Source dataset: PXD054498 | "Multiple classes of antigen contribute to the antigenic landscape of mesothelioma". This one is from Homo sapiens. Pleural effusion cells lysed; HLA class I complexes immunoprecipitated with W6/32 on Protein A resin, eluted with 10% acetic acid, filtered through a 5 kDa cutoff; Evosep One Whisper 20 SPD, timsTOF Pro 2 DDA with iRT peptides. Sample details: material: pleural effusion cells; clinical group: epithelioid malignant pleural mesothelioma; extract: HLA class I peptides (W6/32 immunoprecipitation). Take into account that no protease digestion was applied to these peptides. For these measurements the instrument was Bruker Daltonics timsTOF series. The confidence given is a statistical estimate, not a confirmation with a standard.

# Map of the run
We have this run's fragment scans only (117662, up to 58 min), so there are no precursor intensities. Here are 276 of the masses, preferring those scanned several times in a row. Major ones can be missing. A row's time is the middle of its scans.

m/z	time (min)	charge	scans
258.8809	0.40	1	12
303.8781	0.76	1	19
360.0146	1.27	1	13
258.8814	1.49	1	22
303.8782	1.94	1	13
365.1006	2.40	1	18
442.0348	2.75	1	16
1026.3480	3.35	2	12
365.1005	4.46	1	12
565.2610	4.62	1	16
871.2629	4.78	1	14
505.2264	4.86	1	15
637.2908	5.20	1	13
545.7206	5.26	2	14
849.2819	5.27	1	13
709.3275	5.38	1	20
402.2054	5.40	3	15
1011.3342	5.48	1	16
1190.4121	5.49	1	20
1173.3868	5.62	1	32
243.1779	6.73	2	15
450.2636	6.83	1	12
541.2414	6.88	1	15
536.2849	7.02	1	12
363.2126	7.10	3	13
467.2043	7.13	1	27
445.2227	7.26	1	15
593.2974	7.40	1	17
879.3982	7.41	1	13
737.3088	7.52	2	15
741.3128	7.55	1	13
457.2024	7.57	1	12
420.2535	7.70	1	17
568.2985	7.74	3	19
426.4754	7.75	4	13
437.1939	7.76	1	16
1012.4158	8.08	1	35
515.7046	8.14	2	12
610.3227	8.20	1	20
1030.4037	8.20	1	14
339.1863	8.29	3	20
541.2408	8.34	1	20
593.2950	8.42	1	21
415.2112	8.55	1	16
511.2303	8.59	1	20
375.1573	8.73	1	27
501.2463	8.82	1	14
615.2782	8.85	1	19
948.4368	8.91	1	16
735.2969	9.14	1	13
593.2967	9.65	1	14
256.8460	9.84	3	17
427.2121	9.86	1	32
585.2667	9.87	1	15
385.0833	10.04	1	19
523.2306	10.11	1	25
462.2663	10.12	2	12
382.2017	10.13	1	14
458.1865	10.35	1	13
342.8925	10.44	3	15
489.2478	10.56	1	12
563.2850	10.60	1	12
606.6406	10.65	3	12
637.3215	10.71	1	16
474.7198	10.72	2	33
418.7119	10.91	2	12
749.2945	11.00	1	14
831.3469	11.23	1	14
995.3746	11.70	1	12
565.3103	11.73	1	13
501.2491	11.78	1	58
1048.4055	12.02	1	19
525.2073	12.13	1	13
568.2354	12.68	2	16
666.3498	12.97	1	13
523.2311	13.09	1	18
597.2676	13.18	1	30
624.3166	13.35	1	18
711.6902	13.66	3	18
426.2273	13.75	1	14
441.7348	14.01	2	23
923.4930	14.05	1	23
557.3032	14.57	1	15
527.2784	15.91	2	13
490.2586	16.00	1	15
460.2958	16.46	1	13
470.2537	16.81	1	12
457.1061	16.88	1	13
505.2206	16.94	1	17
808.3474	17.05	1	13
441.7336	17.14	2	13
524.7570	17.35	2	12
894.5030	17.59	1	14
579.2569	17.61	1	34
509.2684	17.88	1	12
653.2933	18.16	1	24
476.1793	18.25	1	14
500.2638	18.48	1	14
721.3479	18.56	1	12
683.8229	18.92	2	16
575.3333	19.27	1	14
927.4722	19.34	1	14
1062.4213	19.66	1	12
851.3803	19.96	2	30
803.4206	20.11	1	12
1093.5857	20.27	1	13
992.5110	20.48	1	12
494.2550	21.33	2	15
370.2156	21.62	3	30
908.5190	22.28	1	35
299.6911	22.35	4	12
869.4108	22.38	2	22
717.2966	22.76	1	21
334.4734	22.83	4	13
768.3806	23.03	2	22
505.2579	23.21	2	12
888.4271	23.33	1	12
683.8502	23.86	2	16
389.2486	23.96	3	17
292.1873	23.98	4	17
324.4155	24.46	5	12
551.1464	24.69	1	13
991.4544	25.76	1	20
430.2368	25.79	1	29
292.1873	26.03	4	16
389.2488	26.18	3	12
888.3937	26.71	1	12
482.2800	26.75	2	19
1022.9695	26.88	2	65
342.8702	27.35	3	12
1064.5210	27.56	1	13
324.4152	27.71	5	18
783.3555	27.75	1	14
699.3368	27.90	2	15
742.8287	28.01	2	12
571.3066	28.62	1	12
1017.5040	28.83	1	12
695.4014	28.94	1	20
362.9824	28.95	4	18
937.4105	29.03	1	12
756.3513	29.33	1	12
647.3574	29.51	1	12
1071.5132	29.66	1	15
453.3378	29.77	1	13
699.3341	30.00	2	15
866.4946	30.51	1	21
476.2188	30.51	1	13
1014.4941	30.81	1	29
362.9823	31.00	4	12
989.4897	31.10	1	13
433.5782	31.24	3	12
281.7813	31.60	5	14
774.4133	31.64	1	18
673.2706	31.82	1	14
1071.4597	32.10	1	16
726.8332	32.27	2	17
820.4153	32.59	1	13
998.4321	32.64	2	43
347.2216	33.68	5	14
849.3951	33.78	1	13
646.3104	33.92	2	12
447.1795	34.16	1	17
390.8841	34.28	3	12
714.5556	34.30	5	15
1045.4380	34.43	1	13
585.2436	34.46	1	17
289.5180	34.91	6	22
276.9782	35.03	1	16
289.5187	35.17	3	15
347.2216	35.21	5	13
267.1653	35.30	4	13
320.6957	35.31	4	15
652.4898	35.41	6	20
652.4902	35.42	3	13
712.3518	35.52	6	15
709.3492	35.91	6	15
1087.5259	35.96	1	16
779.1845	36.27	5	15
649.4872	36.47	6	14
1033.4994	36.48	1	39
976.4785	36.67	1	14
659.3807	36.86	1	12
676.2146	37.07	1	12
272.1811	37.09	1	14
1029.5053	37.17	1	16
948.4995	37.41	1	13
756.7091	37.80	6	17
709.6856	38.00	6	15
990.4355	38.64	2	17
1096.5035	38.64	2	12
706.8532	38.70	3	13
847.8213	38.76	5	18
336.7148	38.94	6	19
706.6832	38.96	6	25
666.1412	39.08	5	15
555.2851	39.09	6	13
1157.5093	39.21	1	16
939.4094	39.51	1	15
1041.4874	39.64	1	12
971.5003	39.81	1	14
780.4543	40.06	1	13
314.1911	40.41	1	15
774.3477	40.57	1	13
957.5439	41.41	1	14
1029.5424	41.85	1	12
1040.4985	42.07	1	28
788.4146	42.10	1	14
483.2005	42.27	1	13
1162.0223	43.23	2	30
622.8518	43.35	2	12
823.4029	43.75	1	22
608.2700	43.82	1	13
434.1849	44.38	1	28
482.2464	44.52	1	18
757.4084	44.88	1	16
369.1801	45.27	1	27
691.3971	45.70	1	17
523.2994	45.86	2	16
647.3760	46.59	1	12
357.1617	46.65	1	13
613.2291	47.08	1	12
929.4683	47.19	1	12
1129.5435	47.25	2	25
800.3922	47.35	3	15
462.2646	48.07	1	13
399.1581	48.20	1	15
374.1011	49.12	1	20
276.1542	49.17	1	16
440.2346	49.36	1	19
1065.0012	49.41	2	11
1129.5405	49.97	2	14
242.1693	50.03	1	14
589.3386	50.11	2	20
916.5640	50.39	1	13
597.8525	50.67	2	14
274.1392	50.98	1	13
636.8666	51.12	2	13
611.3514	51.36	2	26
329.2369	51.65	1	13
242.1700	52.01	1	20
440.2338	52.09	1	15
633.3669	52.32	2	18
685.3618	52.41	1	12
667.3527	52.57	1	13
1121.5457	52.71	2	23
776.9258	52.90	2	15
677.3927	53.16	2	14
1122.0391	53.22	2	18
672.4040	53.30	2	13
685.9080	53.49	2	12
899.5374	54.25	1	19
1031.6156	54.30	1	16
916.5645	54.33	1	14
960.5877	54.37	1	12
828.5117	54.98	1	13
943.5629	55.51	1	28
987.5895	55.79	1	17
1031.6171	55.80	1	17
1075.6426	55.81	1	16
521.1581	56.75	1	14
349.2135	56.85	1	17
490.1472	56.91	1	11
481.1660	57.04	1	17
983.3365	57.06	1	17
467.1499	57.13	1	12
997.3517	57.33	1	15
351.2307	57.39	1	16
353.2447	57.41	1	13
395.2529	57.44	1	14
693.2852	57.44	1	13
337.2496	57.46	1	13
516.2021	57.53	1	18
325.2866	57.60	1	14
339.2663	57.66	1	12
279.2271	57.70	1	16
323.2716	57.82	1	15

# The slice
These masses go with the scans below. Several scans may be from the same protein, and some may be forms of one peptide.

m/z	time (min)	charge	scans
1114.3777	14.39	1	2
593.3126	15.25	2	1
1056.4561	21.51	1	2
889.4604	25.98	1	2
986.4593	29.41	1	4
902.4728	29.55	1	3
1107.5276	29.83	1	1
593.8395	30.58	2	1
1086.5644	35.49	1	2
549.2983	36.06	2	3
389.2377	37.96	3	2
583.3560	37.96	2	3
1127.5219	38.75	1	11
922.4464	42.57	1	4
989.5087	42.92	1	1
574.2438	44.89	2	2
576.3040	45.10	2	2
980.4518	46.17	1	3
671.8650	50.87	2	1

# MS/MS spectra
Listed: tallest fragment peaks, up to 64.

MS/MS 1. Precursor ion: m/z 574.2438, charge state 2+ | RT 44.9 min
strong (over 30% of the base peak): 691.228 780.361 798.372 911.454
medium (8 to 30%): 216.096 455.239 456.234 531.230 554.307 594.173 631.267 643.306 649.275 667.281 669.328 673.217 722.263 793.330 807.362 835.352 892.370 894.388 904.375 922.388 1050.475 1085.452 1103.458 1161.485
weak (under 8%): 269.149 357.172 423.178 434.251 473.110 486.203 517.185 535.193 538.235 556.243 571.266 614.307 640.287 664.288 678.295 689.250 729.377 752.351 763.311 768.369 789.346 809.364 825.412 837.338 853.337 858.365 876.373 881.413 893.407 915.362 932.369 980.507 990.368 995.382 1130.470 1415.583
Annotation: -
Peptide: not identified

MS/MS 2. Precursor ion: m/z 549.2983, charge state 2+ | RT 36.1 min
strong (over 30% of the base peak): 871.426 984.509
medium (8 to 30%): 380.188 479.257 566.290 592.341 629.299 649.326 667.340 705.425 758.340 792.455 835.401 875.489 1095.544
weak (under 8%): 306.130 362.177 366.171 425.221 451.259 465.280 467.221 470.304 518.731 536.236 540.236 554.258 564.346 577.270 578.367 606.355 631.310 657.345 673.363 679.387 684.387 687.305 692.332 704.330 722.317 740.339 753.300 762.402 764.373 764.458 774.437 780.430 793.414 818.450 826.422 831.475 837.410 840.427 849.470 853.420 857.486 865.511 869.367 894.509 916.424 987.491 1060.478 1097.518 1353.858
Annotation:
* 629.30 = y5
* 758.34 = y6 +E
* 871.43 = y7 +L
* 984.51 = y8 +I
* 606.36 = b5
* 705.43 = b6 +V
* 792.46 = b7 +S
* 740.34 = y6-H2O
* 853.42 = y7-H2O
* 774.44 = b7-H2O
* 875.49 = b8-H2O
* 578.37 = a5
* 764.46 = a7
* 362.18 = int LEH-H2O
* 366.17 = int EHV
* 380.19 = int LEH
* 479.26 = int LEHV
Peptide: IILEHVSTW
Estimated probability: 99%
Not ruled out: none found

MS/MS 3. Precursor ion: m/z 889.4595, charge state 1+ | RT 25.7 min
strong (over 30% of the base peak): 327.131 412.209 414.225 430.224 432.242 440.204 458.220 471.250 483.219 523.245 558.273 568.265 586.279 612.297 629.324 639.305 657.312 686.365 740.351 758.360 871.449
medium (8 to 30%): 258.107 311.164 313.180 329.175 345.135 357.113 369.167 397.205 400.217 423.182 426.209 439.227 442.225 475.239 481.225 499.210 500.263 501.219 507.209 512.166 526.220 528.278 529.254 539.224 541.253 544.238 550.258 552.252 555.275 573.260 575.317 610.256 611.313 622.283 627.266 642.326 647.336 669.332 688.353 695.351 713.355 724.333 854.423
Annotation:
* 432.24 = y4
* 258.11 = b3 +GEA
* 345.14 = b4 +S
* 458.22 = b5 +L
* 586.28 = b6 +Q
* 657.31 = b7 +A
* 758.36 = b8 +T
* 414.23 = y4-H2O
* 686.37 = y7-NH3
* 327.13 = b4-H2O
* 440.20 = b5-H2O
* 568.27 = b6-H2O
* 639.31 = b7-H2O
* 740.35 = b8-H2O
* 430.22 = a5
* 629.32 = a7
* 871.45 = prec-H2O
* 311.16 = int SLQ-H2O
* 313.18 = int LQA
* 329.18 = int SLQ
* 400.22 = int ASLQ
Peptide: GEASLQATL
Estimated probability: 95%
Not ruled out: none found

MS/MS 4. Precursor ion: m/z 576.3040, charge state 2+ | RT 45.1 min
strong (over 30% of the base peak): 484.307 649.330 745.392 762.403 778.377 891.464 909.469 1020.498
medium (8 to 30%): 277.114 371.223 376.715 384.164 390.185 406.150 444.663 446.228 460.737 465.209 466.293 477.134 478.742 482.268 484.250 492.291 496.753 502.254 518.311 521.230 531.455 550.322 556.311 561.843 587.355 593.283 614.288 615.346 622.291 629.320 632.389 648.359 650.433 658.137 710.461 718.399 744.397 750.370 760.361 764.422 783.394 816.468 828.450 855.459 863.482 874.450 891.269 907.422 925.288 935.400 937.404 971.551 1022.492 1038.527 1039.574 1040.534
Annotation:
* 390.19 = y3 +EEL
* 909.47 = y7
* 1038.53 = y8 +E
* 371.22 = b3 +LEK
* 484.31 = b4 +L
* 615.35 = b5 +M
* 762.40 = b6 +F
* 891.46 = b7 +E
* 446.23 = b7^2+
* 1020.50 = b8 +E
* 466.29 = b4-H2O
* 744.40 = b6-H2O
* 745.39 = b6-NH3
* 874.45 = b7-NH3
* 502.25 = b8-NH3^2+
* 587.36 = a5
* 277.11 = int FE
* 406.15 = int FEE
* 521.23 = int LMFE
Peptide: LEKLMFEEL
Estimated probability: 99%
Not ruled out: none found

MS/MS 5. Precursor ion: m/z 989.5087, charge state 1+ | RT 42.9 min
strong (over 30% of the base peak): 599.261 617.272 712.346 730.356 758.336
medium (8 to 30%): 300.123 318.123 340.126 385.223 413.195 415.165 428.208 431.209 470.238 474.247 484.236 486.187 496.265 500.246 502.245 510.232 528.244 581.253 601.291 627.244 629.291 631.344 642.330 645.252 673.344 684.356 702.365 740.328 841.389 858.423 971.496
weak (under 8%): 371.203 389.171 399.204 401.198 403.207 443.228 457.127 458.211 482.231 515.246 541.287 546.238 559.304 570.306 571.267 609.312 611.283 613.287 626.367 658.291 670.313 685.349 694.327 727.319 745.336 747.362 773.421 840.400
Annotation:
* 559.30 = y5
* 318.12 = b3 +SET
* 431.21 = b4 +I
* 502.25 = b5 +A
* 617.27 = b6 +D
* 730.36 = b7 +I
* 858.42 = b8 +Q
* 541.29 = y5-H2O
* 413.20 = b4-H2O
* 484.24 = b5-H2O
* 599.26 = b6-H2O
* 712.35 = b7-H2O
* 840.40 = b8-H2O
* 841.39 = b8-NH3
* 474.25 = a5
* 702.37 = a7
* 971.50 = prec-H2O
* 401.20 = int TIAD
* 428.21 = int ADIQ
Peptide: SETIADIQL
Estimated probability: 99%
Not ruled out: none found

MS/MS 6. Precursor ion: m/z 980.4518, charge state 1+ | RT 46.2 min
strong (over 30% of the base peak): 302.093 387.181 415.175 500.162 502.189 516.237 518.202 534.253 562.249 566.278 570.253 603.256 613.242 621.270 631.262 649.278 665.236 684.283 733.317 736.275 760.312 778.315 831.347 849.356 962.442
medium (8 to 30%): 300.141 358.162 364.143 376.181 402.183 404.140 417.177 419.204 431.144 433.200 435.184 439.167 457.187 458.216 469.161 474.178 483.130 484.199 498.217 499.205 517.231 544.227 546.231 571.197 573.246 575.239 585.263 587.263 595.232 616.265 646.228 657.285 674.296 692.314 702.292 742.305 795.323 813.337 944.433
Annotation:
* 419.20 = y4
* 566.28 = y5 +F
* 302.09 = b3 +GED
* 415.18 = b4 +L
* 562.25 = b5 +F
* 649.28 = b6 +S
* 778.32 = b7 +E
* 849.36 = b8 +A
* 544.23 = b5-H2O
* 631.26 = b6-H2O
* 760.31 = b7-H2O
* 831.35 = b8-H2O
* 387.18 = a4
* 534.25 = a5
* 962.44 = prec-H2O
* 358.16 = int EDL
* 364.14 = int FSE
* 376.18 = int DLF
* 435.18 = int FSEA
Peptide: GEDLFSEAL
Estimated probability: 98%
Not ruled out: none found

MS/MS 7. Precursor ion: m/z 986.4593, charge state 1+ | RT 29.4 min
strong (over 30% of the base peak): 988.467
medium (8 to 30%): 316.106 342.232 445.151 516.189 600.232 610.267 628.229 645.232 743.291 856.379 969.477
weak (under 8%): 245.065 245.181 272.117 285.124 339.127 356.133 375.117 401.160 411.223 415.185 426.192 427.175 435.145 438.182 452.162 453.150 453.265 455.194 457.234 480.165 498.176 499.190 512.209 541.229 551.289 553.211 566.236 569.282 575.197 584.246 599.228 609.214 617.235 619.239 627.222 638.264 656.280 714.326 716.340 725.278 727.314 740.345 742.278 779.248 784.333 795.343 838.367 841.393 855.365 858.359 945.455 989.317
Annotation:
* 245.18 = y2 +LL
* 342.23 = y3 +P
* 272.12 = b3 +AEA
* 401.16 = b4 +E
* 516.19 = b5 +D
* 645.23 = b6 +E
* 742.28 = b7 +P
* 855.37 = b8 +L
* 453.27 = y4-H2O
* 498.18 = b5-H2O
* 627.22 = b6-H2O
* 617.24 = a6
* 316.11 = int AED
* 445.15 = int EAED
Peptide: AEAEDEPLL
Estimated probability: 98%
Not ruled out: none found

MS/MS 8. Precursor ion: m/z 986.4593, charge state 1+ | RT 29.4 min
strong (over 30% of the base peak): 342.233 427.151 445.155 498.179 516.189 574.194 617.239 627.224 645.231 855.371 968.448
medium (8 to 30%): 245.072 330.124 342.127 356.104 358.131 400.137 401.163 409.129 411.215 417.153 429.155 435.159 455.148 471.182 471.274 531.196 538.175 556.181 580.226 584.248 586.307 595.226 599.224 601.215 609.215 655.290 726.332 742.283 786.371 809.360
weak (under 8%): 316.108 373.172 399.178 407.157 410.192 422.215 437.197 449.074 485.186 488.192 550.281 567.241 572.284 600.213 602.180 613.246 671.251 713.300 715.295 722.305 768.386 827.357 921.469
Same precursor as scan 7 and at about the same time. Shared peaks include that scan's b4, b5, b6, b7, b8 and y3.
Annotation:
* 342.23 = y3 +PLL
* 471.27 = y4 +E
* 586.31 = y5 +D
* 786.37 = y7 +AE
* 401.16 = b4
* 516.19 = b5 +D
* 645.23 = b6 +E
* 742.28 = b7 +P
* 855.37 = b8 +L
* 768.39 = y7-H2O
* 498.18 = b5-H2O
* 627.22 = b6-H2O
* 373.17 = a4
* 488.19 = a5
* 617.24 = a6
* 968.45 = prec-H2O
* 245.07 = int ED
* 316.11 = int AED
* 330.12 = int EAE
* 342.13 = int DEP
* 445.16 = int EAED
Peptide: AEAEDEPLL
Estimated probability: 99%
Not ruled out: none found

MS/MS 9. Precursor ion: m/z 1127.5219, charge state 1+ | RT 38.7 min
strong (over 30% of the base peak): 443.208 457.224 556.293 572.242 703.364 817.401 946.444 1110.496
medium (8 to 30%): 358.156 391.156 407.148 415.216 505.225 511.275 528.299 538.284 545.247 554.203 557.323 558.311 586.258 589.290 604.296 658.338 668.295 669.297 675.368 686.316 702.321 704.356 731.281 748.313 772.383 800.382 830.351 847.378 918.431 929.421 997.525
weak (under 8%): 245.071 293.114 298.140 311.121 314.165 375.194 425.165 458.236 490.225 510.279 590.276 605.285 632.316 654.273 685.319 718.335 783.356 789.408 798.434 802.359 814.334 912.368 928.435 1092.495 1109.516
Annotation:
* 311.12 = y2 +EY
* 425.17 = y3 +N
* 572.24 = y4 +F
* 685.32 = y5 +I
* 814.33 = y6 +E
* 314.17 = b3 +VVD
* 443.21 = b4 +E
* 556.29 = b5 +I
* 703.36 = b6 +F
* 817.40 = b7 +N
* 946.44 = b8 +E
* 293.11 = y2-H2O
* 407.15 = y3-H2O
* 554.20 = y4-H2O
* 668.30 = y5-NH3
* 912.37 = y7-NH3
* 538.28 = b5-H2O
* 800.38 = b7-NH3
* 928.44 = b8-H2O
* 929.42 = b8-NH3
* 415.22 = a4
* 528.30 = a5
* 675.37 = a6
* 789.41 = a7
* 1109.52 = prec-H2O
* 1110.50 = prec-NH3
* 245.07 = int DE
* 358.16 = int DEI
* 375.19 = int IFN
* 391.16 = int FNE
* 457.22 = int VDEI
* 505.23 = int DEIF
* 704.36 = b6 M+1
Peptide: VVDEIFNEY
Estimated probability: 99%
Not ruled out: none found

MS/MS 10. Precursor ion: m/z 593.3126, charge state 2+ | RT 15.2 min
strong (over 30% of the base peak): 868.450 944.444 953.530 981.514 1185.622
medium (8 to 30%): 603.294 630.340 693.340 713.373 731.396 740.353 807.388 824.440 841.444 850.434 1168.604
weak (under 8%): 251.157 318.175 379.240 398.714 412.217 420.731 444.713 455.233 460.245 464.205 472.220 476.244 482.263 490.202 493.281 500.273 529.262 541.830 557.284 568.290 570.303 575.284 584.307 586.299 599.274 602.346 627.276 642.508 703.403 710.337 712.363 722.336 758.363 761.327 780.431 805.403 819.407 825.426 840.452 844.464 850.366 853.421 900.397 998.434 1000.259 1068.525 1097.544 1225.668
Annotation:
* 318.18 = y2 +IW
* 455.23 = y3 +H
* 693.34 = y5 +HT
* 807.39 = y6 +N
* 944.44 = y7 +H
* 529.26 = y8^2+ +I
* 379.24 = b3 +KIH
* 493.28 = b4 +N
* 630.34 = b5 +H
* 731.40 = b6 +T
* 868.45 = b7 +H
* 981.51 = b8 +I
* 464.21 = y7-NH3^2+
* 476.24 = b4-NH3
* 713.37 = b6-H2O
* 850.43 = b7-H2O
* 482.26 = b8-H2O^2+
* 602.35 = a5
* 840.45 = a7
* 953.53 = a8
* 584.31 = prec-H2O^2+
* 1185.62 = prec
* 490.20 = int HNHT
Peptide: KIHNHTHIW
Estimated probability: 99%
Not ruled out: none found

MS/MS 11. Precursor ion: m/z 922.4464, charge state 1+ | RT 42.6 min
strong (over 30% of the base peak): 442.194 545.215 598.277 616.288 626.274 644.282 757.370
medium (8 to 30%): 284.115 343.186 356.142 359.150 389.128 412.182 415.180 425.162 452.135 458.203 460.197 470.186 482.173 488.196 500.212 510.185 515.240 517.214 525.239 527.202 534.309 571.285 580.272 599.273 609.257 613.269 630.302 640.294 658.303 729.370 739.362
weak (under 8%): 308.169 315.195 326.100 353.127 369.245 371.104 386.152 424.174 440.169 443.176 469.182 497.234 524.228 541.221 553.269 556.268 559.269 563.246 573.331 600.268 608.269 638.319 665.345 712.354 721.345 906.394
Annotation:
* 389.13 = b4
* 488.20 = b5 +V
* 545.22 = b6 +G
* 644.28 = b7 +V
* 757.37 = b8 +I
* 470.19 = b5-H2O
* 527.20 = b6-H2O
* 626.27 = b7-H2O
* 739.36 = b8-H2O
* 460.20 = a5
* 517.21 = a6
* 616.29 = a7
* 729.37 = a8
* 359.15 = int DSVG
* 369.25 = int VGVI
Peptide: GEDSVGVIF
Estimated probability: 99%
Not ruled out: none found

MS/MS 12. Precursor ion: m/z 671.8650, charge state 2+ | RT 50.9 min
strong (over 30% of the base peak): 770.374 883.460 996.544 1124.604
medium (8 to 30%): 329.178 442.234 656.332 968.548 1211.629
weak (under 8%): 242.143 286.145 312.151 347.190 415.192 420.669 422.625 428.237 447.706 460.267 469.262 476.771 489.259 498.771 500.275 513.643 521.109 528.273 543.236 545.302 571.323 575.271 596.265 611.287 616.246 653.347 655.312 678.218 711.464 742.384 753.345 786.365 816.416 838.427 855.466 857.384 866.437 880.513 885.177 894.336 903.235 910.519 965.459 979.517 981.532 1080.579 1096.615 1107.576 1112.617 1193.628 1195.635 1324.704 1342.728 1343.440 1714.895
Annotation:
* 347.19 = y3 +QSL
* 460.27 = y4 +I
* 286.15 = b2 +RE
* 415.19 = b3 +E
* 528.27 = b4 +L
* 656.33 = b5 +Q
* 770.37 = b6 +N
* 883.46 = b7 +L
* 442.23 = b7^2+
* 996.54 = b8 +I
* 498.77 = b8^2+
* 1124.60 = b9 +Q
* 1211.63 = b10 +S
* 329.18 = y3-H2O
* 910.52 = y8-H2O
* 753.35 = b6-NH3
* 866.44 = b7-NH3
* 979.52 = b8-NH3
* 1107.58 = b9-NH3
* 1193.63 = b10-H2O
* 500.28 = a4
* 742.38 = a6
* 855.47 = a7
* 968.55 = a8
* 1096.62 = a9
* 1342.73 = prec
Peptide: REELQNLIQSL
Estimated probability: 99%
Not ruled out: none found

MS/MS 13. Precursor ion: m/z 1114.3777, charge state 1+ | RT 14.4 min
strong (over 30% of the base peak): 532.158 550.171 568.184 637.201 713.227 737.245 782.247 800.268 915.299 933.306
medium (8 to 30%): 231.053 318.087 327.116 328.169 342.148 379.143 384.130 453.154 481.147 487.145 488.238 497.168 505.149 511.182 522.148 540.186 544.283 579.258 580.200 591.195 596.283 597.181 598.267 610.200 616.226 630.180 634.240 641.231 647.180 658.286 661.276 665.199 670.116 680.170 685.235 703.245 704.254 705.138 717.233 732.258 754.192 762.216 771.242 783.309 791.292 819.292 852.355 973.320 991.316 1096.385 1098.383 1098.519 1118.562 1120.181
Annotation:
* 384.13 = y3 +SDY
* 634.24 = y5 +SY
* 481.15 = b4
* 568.18 = b5 +S
* 933.31 = b8 +YSD
* 616.23 = y5-H2O
* 550.17 = b5-H2O
* 713.23 = b6-H2O
* 800.27 = b7-H2O
* 915.30 = b8-H2O
* 453.15 = a4
* 540.19 = a5
* 1096.39 = prec-H2O
* 318.09 = int SDD
Peptide: YSDDSYSDY
Estimated probability: 99%
Not ruled out: none found

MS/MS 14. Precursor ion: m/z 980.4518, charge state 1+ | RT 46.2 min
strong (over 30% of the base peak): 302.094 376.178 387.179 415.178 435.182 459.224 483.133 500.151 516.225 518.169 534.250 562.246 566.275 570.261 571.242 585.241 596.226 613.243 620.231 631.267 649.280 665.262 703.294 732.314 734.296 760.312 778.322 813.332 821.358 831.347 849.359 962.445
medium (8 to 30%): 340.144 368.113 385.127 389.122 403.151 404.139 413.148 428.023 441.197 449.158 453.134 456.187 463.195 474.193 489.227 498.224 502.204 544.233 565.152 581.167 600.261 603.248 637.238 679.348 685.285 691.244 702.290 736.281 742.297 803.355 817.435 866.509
Same precursor as scan 6 and at about the same time. Recurring here: that scan's b3, b4, b5, b6, b7, b8 and y5.
Annotation:
* 566.28 = y5
* 679.35 = y6 +L
* 302.09 = b3 +GED
* 415.18 = b4 +L
* 562.25 = b5 +F
* 649.28 = b6 +S
* 778.32 = b7 +E
* 849.36 = b8 +A
* 544.23 = b5-H2O
* 631.27 = b6-H2O
* 760.31 = b7-H2O
* 831.35 = b8-H2O
* 387.18 = a4
* 534.25 = a5
* 821.36 = a8
* 962.45 = prec-H2O
* 376.18 = int DLF
* 435.18 = int FSEA
Peptide: GEDLFSEAL
Estimated probability: 99%
Not ruled out: none found

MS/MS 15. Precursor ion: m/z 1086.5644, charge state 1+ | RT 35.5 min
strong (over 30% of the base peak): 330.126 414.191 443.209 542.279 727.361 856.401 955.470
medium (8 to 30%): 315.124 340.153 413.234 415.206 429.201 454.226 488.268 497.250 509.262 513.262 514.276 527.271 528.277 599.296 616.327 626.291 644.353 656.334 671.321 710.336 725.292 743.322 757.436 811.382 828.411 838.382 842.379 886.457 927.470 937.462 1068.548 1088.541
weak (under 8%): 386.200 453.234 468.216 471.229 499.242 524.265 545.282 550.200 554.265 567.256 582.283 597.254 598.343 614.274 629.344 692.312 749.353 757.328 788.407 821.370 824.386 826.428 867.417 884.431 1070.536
Annotation:
* 488.27 = y4
* 545.28 = y5 +G
* 644.35 = y6 +V
* 757.44 = y7 +L
* 886.46 = y8 +E
* 330.13 = b3 +AEE
* 443.21 = b4 +L
* 542.28 = b5 +V
* 599.30 = b6 +G
* 727.36 = b7 +Q
* 856.40 = b8 +E
* 955.47 = b9 +V
* 527.27 = y5-H2O
* 524.27 = b5-H2O
* 710.34 = b7-NH3
* 838.38 = b8-H2O
* 937.46 = b9-H2O
* 514.28 = a5
* 828.41 = a8
* 927.47 = a9
* 1068.55 = prec-H2O
* 315.12 = int GQE
* 414.19 = int VGQE
Peptide: AEELVGQEVL
Estimated probability: 99%
Not ruled out: none found

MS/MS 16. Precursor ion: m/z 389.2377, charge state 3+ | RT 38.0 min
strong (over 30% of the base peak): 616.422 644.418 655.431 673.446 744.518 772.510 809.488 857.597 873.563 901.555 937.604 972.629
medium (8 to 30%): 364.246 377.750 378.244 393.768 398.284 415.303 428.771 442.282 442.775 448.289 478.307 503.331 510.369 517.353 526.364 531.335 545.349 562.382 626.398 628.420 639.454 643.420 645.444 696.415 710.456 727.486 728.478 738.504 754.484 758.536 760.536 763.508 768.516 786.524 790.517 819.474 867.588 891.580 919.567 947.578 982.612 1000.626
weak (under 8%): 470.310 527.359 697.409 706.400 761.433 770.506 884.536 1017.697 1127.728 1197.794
Annotation:
* 696.42 = y5
* 809.49 = y6 +L
* 937.60 = y7 +K
* 626.40 = b5
* 754.48 = b6 +K
* 377.75 = b6^2+
* 901.56 = b7 +F
* 1000.63 = b8 +V
* 884.54 = b7-NH3
* 442.28 = b7-H2O^2+
* 442.78 = b7-NH3^2+
* 982.61 = b8-H2O
* 873.56 = a7
* 972.63 = a8
* 398.28 = int KLR
* 531.34 = int RKFV
* 545.35 = int LRKF
* 697.41 = y5 M+1
Peptide: DLKLRKFVF
Estimated probability: 99%
Not ruled out: none found

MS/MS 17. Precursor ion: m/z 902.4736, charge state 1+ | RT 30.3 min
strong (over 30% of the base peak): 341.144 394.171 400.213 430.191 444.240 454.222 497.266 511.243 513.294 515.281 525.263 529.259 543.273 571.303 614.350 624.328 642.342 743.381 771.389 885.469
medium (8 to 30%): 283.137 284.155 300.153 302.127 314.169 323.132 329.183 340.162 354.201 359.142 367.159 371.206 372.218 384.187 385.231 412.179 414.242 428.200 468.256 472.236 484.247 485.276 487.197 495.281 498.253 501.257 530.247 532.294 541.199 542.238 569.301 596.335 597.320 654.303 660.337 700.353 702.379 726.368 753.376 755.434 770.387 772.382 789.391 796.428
Annotation:
* 532.29 = y5
* 789.39 = y8 +EAG
* 314.17 = b3 +LEA
* 472.24 = b5 +GT
* 543.27 = b6 +A
* 642.34 = b7 +V
* 771.39 = b8 +E
* 571.30 = y6-H2O
* 454.22 = b5-H2O
* 525.26 = b6-H2O
* 624.33 = b7-H2O
* 753.38 = b8-H2O
* 444.24 = a5
* 515.28 = a6
* 614.35 = a7
* 743.38 = a8
* 300.15 = int AVE
* 329.18 = int GTAV
* 772.38 = b8 M+1
Peptide: LEAGTAVEL
Estimated probability: 95%
Not ruled out: none found

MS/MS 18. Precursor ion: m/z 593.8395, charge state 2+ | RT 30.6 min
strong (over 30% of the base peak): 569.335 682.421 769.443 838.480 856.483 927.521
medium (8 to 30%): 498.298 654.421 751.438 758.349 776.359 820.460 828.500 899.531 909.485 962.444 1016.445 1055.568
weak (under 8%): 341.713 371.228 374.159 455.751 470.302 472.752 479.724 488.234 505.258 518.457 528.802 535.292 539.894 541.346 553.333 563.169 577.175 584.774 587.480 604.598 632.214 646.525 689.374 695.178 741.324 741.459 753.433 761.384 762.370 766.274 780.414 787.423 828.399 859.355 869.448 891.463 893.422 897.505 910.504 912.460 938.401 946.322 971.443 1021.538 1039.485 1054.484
Annotation:
* 505.26 = y5
* 689.37 = y7 +AI
* 498.30 = b4
* 569.34 = b5 +A
* 682.42 = b6 +I
* 341.71 = b6^2+
* 769.44 = b7 +S
* 856.48 = b8 +S
* 927.52 = b9 +A
* 1055.57 = b10 +Q
* 488.23 = y5-NH3
* 751.44 = b7-H2O
* 838.48 = b8-H2O
* 910.50 = b9-NH3
* 455.75 = b9-NH3^2+
* 470.30 = a4
* 541.35 = a5
* 654.42 = a6
* 741.46 = a7
* 899.53 = a9
* 371.23 = int VAIS
* 374.16 = int SSAQ
Peptide: REIVAISSAQL
Estimated probability: 99%
Not ruled out: none found

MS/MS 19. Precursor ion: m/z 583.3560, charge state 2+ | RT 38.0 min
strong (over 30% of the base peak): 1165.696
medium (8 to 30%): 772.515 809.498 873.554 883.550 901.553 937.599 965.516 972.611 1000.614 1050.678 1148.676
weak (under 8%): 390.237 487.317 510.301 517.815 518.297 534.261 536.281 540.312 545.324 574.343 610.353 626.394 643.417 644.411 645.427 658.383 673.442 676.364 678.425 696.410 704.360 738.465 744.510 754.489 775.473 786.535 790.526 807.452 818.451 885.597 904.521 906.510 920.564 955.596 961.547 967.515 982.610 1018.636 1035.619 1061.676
Same neutral mass as scan 16, at another charge and at about the same time. The peaks in common include scan 16's b5, b6, b7, b8, y5, y6 and y7.
Annotation:
* 540.31 = y4
* 696.41 = y5 +R
* 809.50 = y6 +L
* 937.60 = y7 +K
* 1050.68 = y8 +L
* 626.39 = b5
* 754.49 = b6 +K
* 901.55 = b7 +F
* 1000.61 = b8 +V
* 920.56 = y7-NH3
* 883.55 = b7-H2O
* 982.61 = b8-H2O
* 873.55 = a7
* 574.34 = prec-H2O^2+
* 1165.70 = prec
Peptide: DLKLRKFVF
Estimated probability: 99%
Not ruled out: none found

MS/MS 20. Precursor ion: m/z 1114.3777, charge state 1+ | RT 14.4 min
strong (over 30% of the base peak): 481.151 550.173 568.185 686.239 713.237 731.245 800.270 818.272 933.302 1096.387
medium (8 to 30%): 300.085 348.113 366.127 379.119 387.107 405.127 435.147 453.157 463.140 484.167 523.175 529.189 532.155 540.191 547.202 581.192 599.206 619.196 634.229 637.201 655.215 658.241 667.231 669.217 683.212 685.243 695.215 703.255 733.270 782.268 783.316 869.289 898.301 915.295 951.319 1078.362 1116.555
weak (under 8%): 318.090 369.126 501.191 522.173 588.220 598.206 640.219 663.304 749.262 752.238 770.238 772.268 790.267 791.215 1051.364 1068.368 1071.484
The same precursor as scan 13 and at about the same time. Recurring here: that scan's b4, b5, b8 and y5.
Annotation:
* 547.20 = y4
* 634.23 = y5 +S
* 749.26 = y6 +D
* 951.32 = y8 +SD
* 366.13 = b3 +YSD
* 481.15 = b4 +D
* 568.19 = b5 +S
* 731.25 = b6 +Y
* 818.27 = b7 +S
* 933.30 = b8 +D
* 529.19 = y4-H2O
* 463.14 = b4-H2O
* 550.17 = b5-H2O
* 713.24 = b6-H2O
* 800.27 = b7-H2O
* 915.30 = b8-H2O
* 453.16 = a4
* 540.19 = a5
* 703.26 = a6
* 300.09 = int SDD-H2O
* 318.09 = int SDD
* 405.13 = int SDDS
Peptide: YSDDSYSDY
Estimated probability: 99%
Not ruled out: none found

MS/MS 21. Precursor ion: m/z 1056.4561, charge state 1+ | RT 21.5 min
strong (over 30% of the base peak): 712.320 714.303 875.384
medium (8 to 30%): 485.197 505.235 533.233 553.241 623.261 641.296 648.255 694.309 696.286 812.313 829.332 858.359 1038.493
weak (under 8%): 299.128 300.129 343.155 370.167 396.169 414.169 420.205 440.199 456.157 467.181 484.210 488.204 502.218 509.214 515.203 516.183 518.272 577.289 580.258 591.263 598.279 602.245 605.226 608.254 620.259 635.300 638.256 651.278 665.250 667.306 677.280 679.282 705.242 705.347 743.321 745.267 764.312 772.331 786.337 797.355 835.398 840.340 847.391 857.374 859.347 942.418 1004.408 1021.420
Annotation:
* 714.30 = y6
* 829.33 = y7 +D
* 942.42 = y8 +L
* 343.16 = b3 +NLD
* 641.30 = b6 +PNS
* 712.32 = b7 +A
* 875.38 = b8 +Y
* 485.20 = y4-H2O
* 696.29 = y6-H2O
* 812.31 = y7-NH3
* 623.26 = b6-H2O
* 694.31 = b7-H2O
* 857.37 = b8-H2O
* 858.36 = b8-NH3
* 847.39 = a8
* 299.13 = int PNS
* 370.17 = int PNSA
* 533.23 = int PNSAY
Peptide: NLDPNSAYY
Estimated probability: 99%
Not ruled out: none found

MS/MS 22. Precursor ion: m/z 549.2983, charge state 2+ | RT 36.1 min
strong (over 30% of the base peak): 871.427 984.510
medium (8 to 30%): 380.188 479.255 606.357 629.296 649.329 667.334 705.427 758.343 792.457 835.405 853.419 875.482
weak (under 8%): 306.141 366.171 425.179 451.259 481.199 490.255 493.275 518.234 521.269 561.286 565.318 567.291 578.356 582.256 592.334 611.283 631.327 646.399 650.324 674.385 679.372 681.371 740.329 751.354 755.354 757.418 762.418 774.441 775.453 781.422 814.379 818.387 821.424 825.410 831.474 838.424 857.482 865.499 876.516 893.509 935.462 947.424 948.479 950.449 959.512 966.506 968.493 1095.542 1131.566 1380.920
The same precursor as scan 2 and at about the same time. The peaks in common include scan 2's b5, b6, b7, y5, y6, y7 and y8.
Annotation:
* 306.14 = y2 +TW
* 629.30 = y5 +HVS
* 758.34 = y6 +E
* 871.43 = y7 +L
* 984.51 = y8 +I
* 606.36 = b5
* 705.43 = b6 +V
* 792.46 = b7 +S
* 893.51 = b8 +T
* 740.33 = y6-H2O
* 853.42 = y7-H2O
* 966.51 = y8-H2O
* 774.44 = b7-H2O
* 578.36 = a5
* 865.50 = a8
* 366.17 = int EHV
* 380.19 = int LEH
* 479.26 = int LEHV
* 493.28 = int ILEH
Peptide: IILEHVSTW
Estimated probability: 99%
Not ruled out: none found

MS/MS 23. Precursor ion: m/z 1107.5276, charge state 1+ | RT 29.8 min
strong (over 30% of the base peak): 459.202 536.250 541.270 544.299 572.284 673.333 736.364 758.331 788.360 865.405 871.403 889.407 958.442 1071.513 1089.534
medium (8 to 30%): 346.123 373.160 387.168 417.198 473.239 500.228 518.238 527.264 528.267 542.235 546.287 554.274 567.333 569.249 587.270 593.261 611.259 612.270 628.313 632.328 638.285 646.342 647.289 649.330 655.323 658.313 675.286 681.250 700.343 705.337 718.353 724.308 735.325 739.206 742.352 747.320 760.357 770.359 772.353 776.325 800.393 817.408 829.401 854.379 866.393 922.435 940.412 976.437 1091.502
Annotation:
* 536.25 = y5
* 649.33 = y6 +L
* 736.36 = y7 +S
* 865.41 = y8 +E
* 459.20 = b4
* 572.28 = b5 +L
* 673.33 = b6 +T
* 788.36 = b7 +D
* 889.41 = b8 +T
* 976.44 = b9 +S
* 417.20 = y4-H2O
* 518.24 = y5-H2O
* 718.35 = y7-H2O
* 554.27 = b5-H2O
* 655.32 = b6-H2O
* 871.40 = b8-H2O
* 544.30 = a5
* 760.36 = a7
* 346.12 = int EES
Peptide: IEESLTDTSL
Estimated probability: 99%
Not ruled out: none found

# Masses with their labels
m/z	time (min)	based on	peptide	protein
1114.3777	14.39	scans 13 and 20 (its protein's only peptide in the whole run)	YSDDSYSDY	GPATCH8 (rests on one peptide)
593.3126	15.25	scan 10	KIHNHTHIW	SLU7
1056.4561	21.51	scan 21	NLDPNSAYY	SLU7
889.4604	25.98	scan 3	GEASLQATL	GHDC
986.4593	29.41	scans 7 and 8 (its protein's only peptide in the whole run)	AEAEDEPLL	LRP10 (rests on one peptide)
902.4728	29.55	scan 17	LEAGTAVEL	GHDC
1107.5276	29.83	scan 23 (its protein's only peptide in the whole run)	IEESLTDTSL	SEC24B (rests on one peptide)
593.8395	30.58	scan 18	REIVAISSAQL	COMMD8
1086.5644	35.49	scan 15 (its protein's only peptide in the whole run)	AEELVGQEVL	PLAAT3 (rests on one peptide)
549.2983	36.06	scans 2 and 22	IILEHVSTW	COMMD9
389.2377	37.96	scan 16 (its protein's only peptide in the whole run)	DLKLRKFVF	TRIB1 (rests on one peptide)
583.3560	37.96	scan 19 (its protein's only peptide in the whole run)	DLKLRKFVF	TRIB1 (rests on one peptide)
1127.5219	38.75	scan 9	VVDEIFNEY	RTCB
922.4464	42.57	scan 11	GEDSVGVIF	PIK3CB
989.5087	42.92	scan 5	SETIADIQL	PIK3CB
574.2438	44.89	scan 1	not assigned	-
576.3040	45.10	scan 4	LEKLMFEEL	RTCB
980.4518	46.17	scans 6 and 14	GEDLFSEAL	GHDC
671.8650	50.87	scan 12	REELQNLIQSL	COMMD8

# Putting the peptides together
- Scans 3, 6, 14 and 17: 3 peptides of GH3 domain-containing protein (GHDC, Q8N2G8). These scans cover residues 124-132, 198-206 and 398-406 of its 530 residues.
- Scans 4 and 9: 2 peptides of RNA-splicing ligase RtcB homolog (RTCB, Q9Y3I0). These scans cover residues 42-50 and 233-241 of its 505 residues.
- Scans 5 and 11: 2 peptides of Phosphatidylinositol 4,5-bisphosphate 3-kinase catalytic subunit beta isoform (PIK3CB, P42338). These scans cover residues 796-804 and 857-865 of its 1070 residues.
- Scans 10 and 21: 2 peptides of Pre-mRNA-splicing factor SLU7 (SLU7, O95391). These scans cover residues 277-285 and 424-432 of its 586 residues.
- Scans 12 and 18: 2 peptides of COMM domain-containing protein 8 (COMMD8, Q9NX08). These scans cover residues 107-117 and 162-172 of its 183 residues.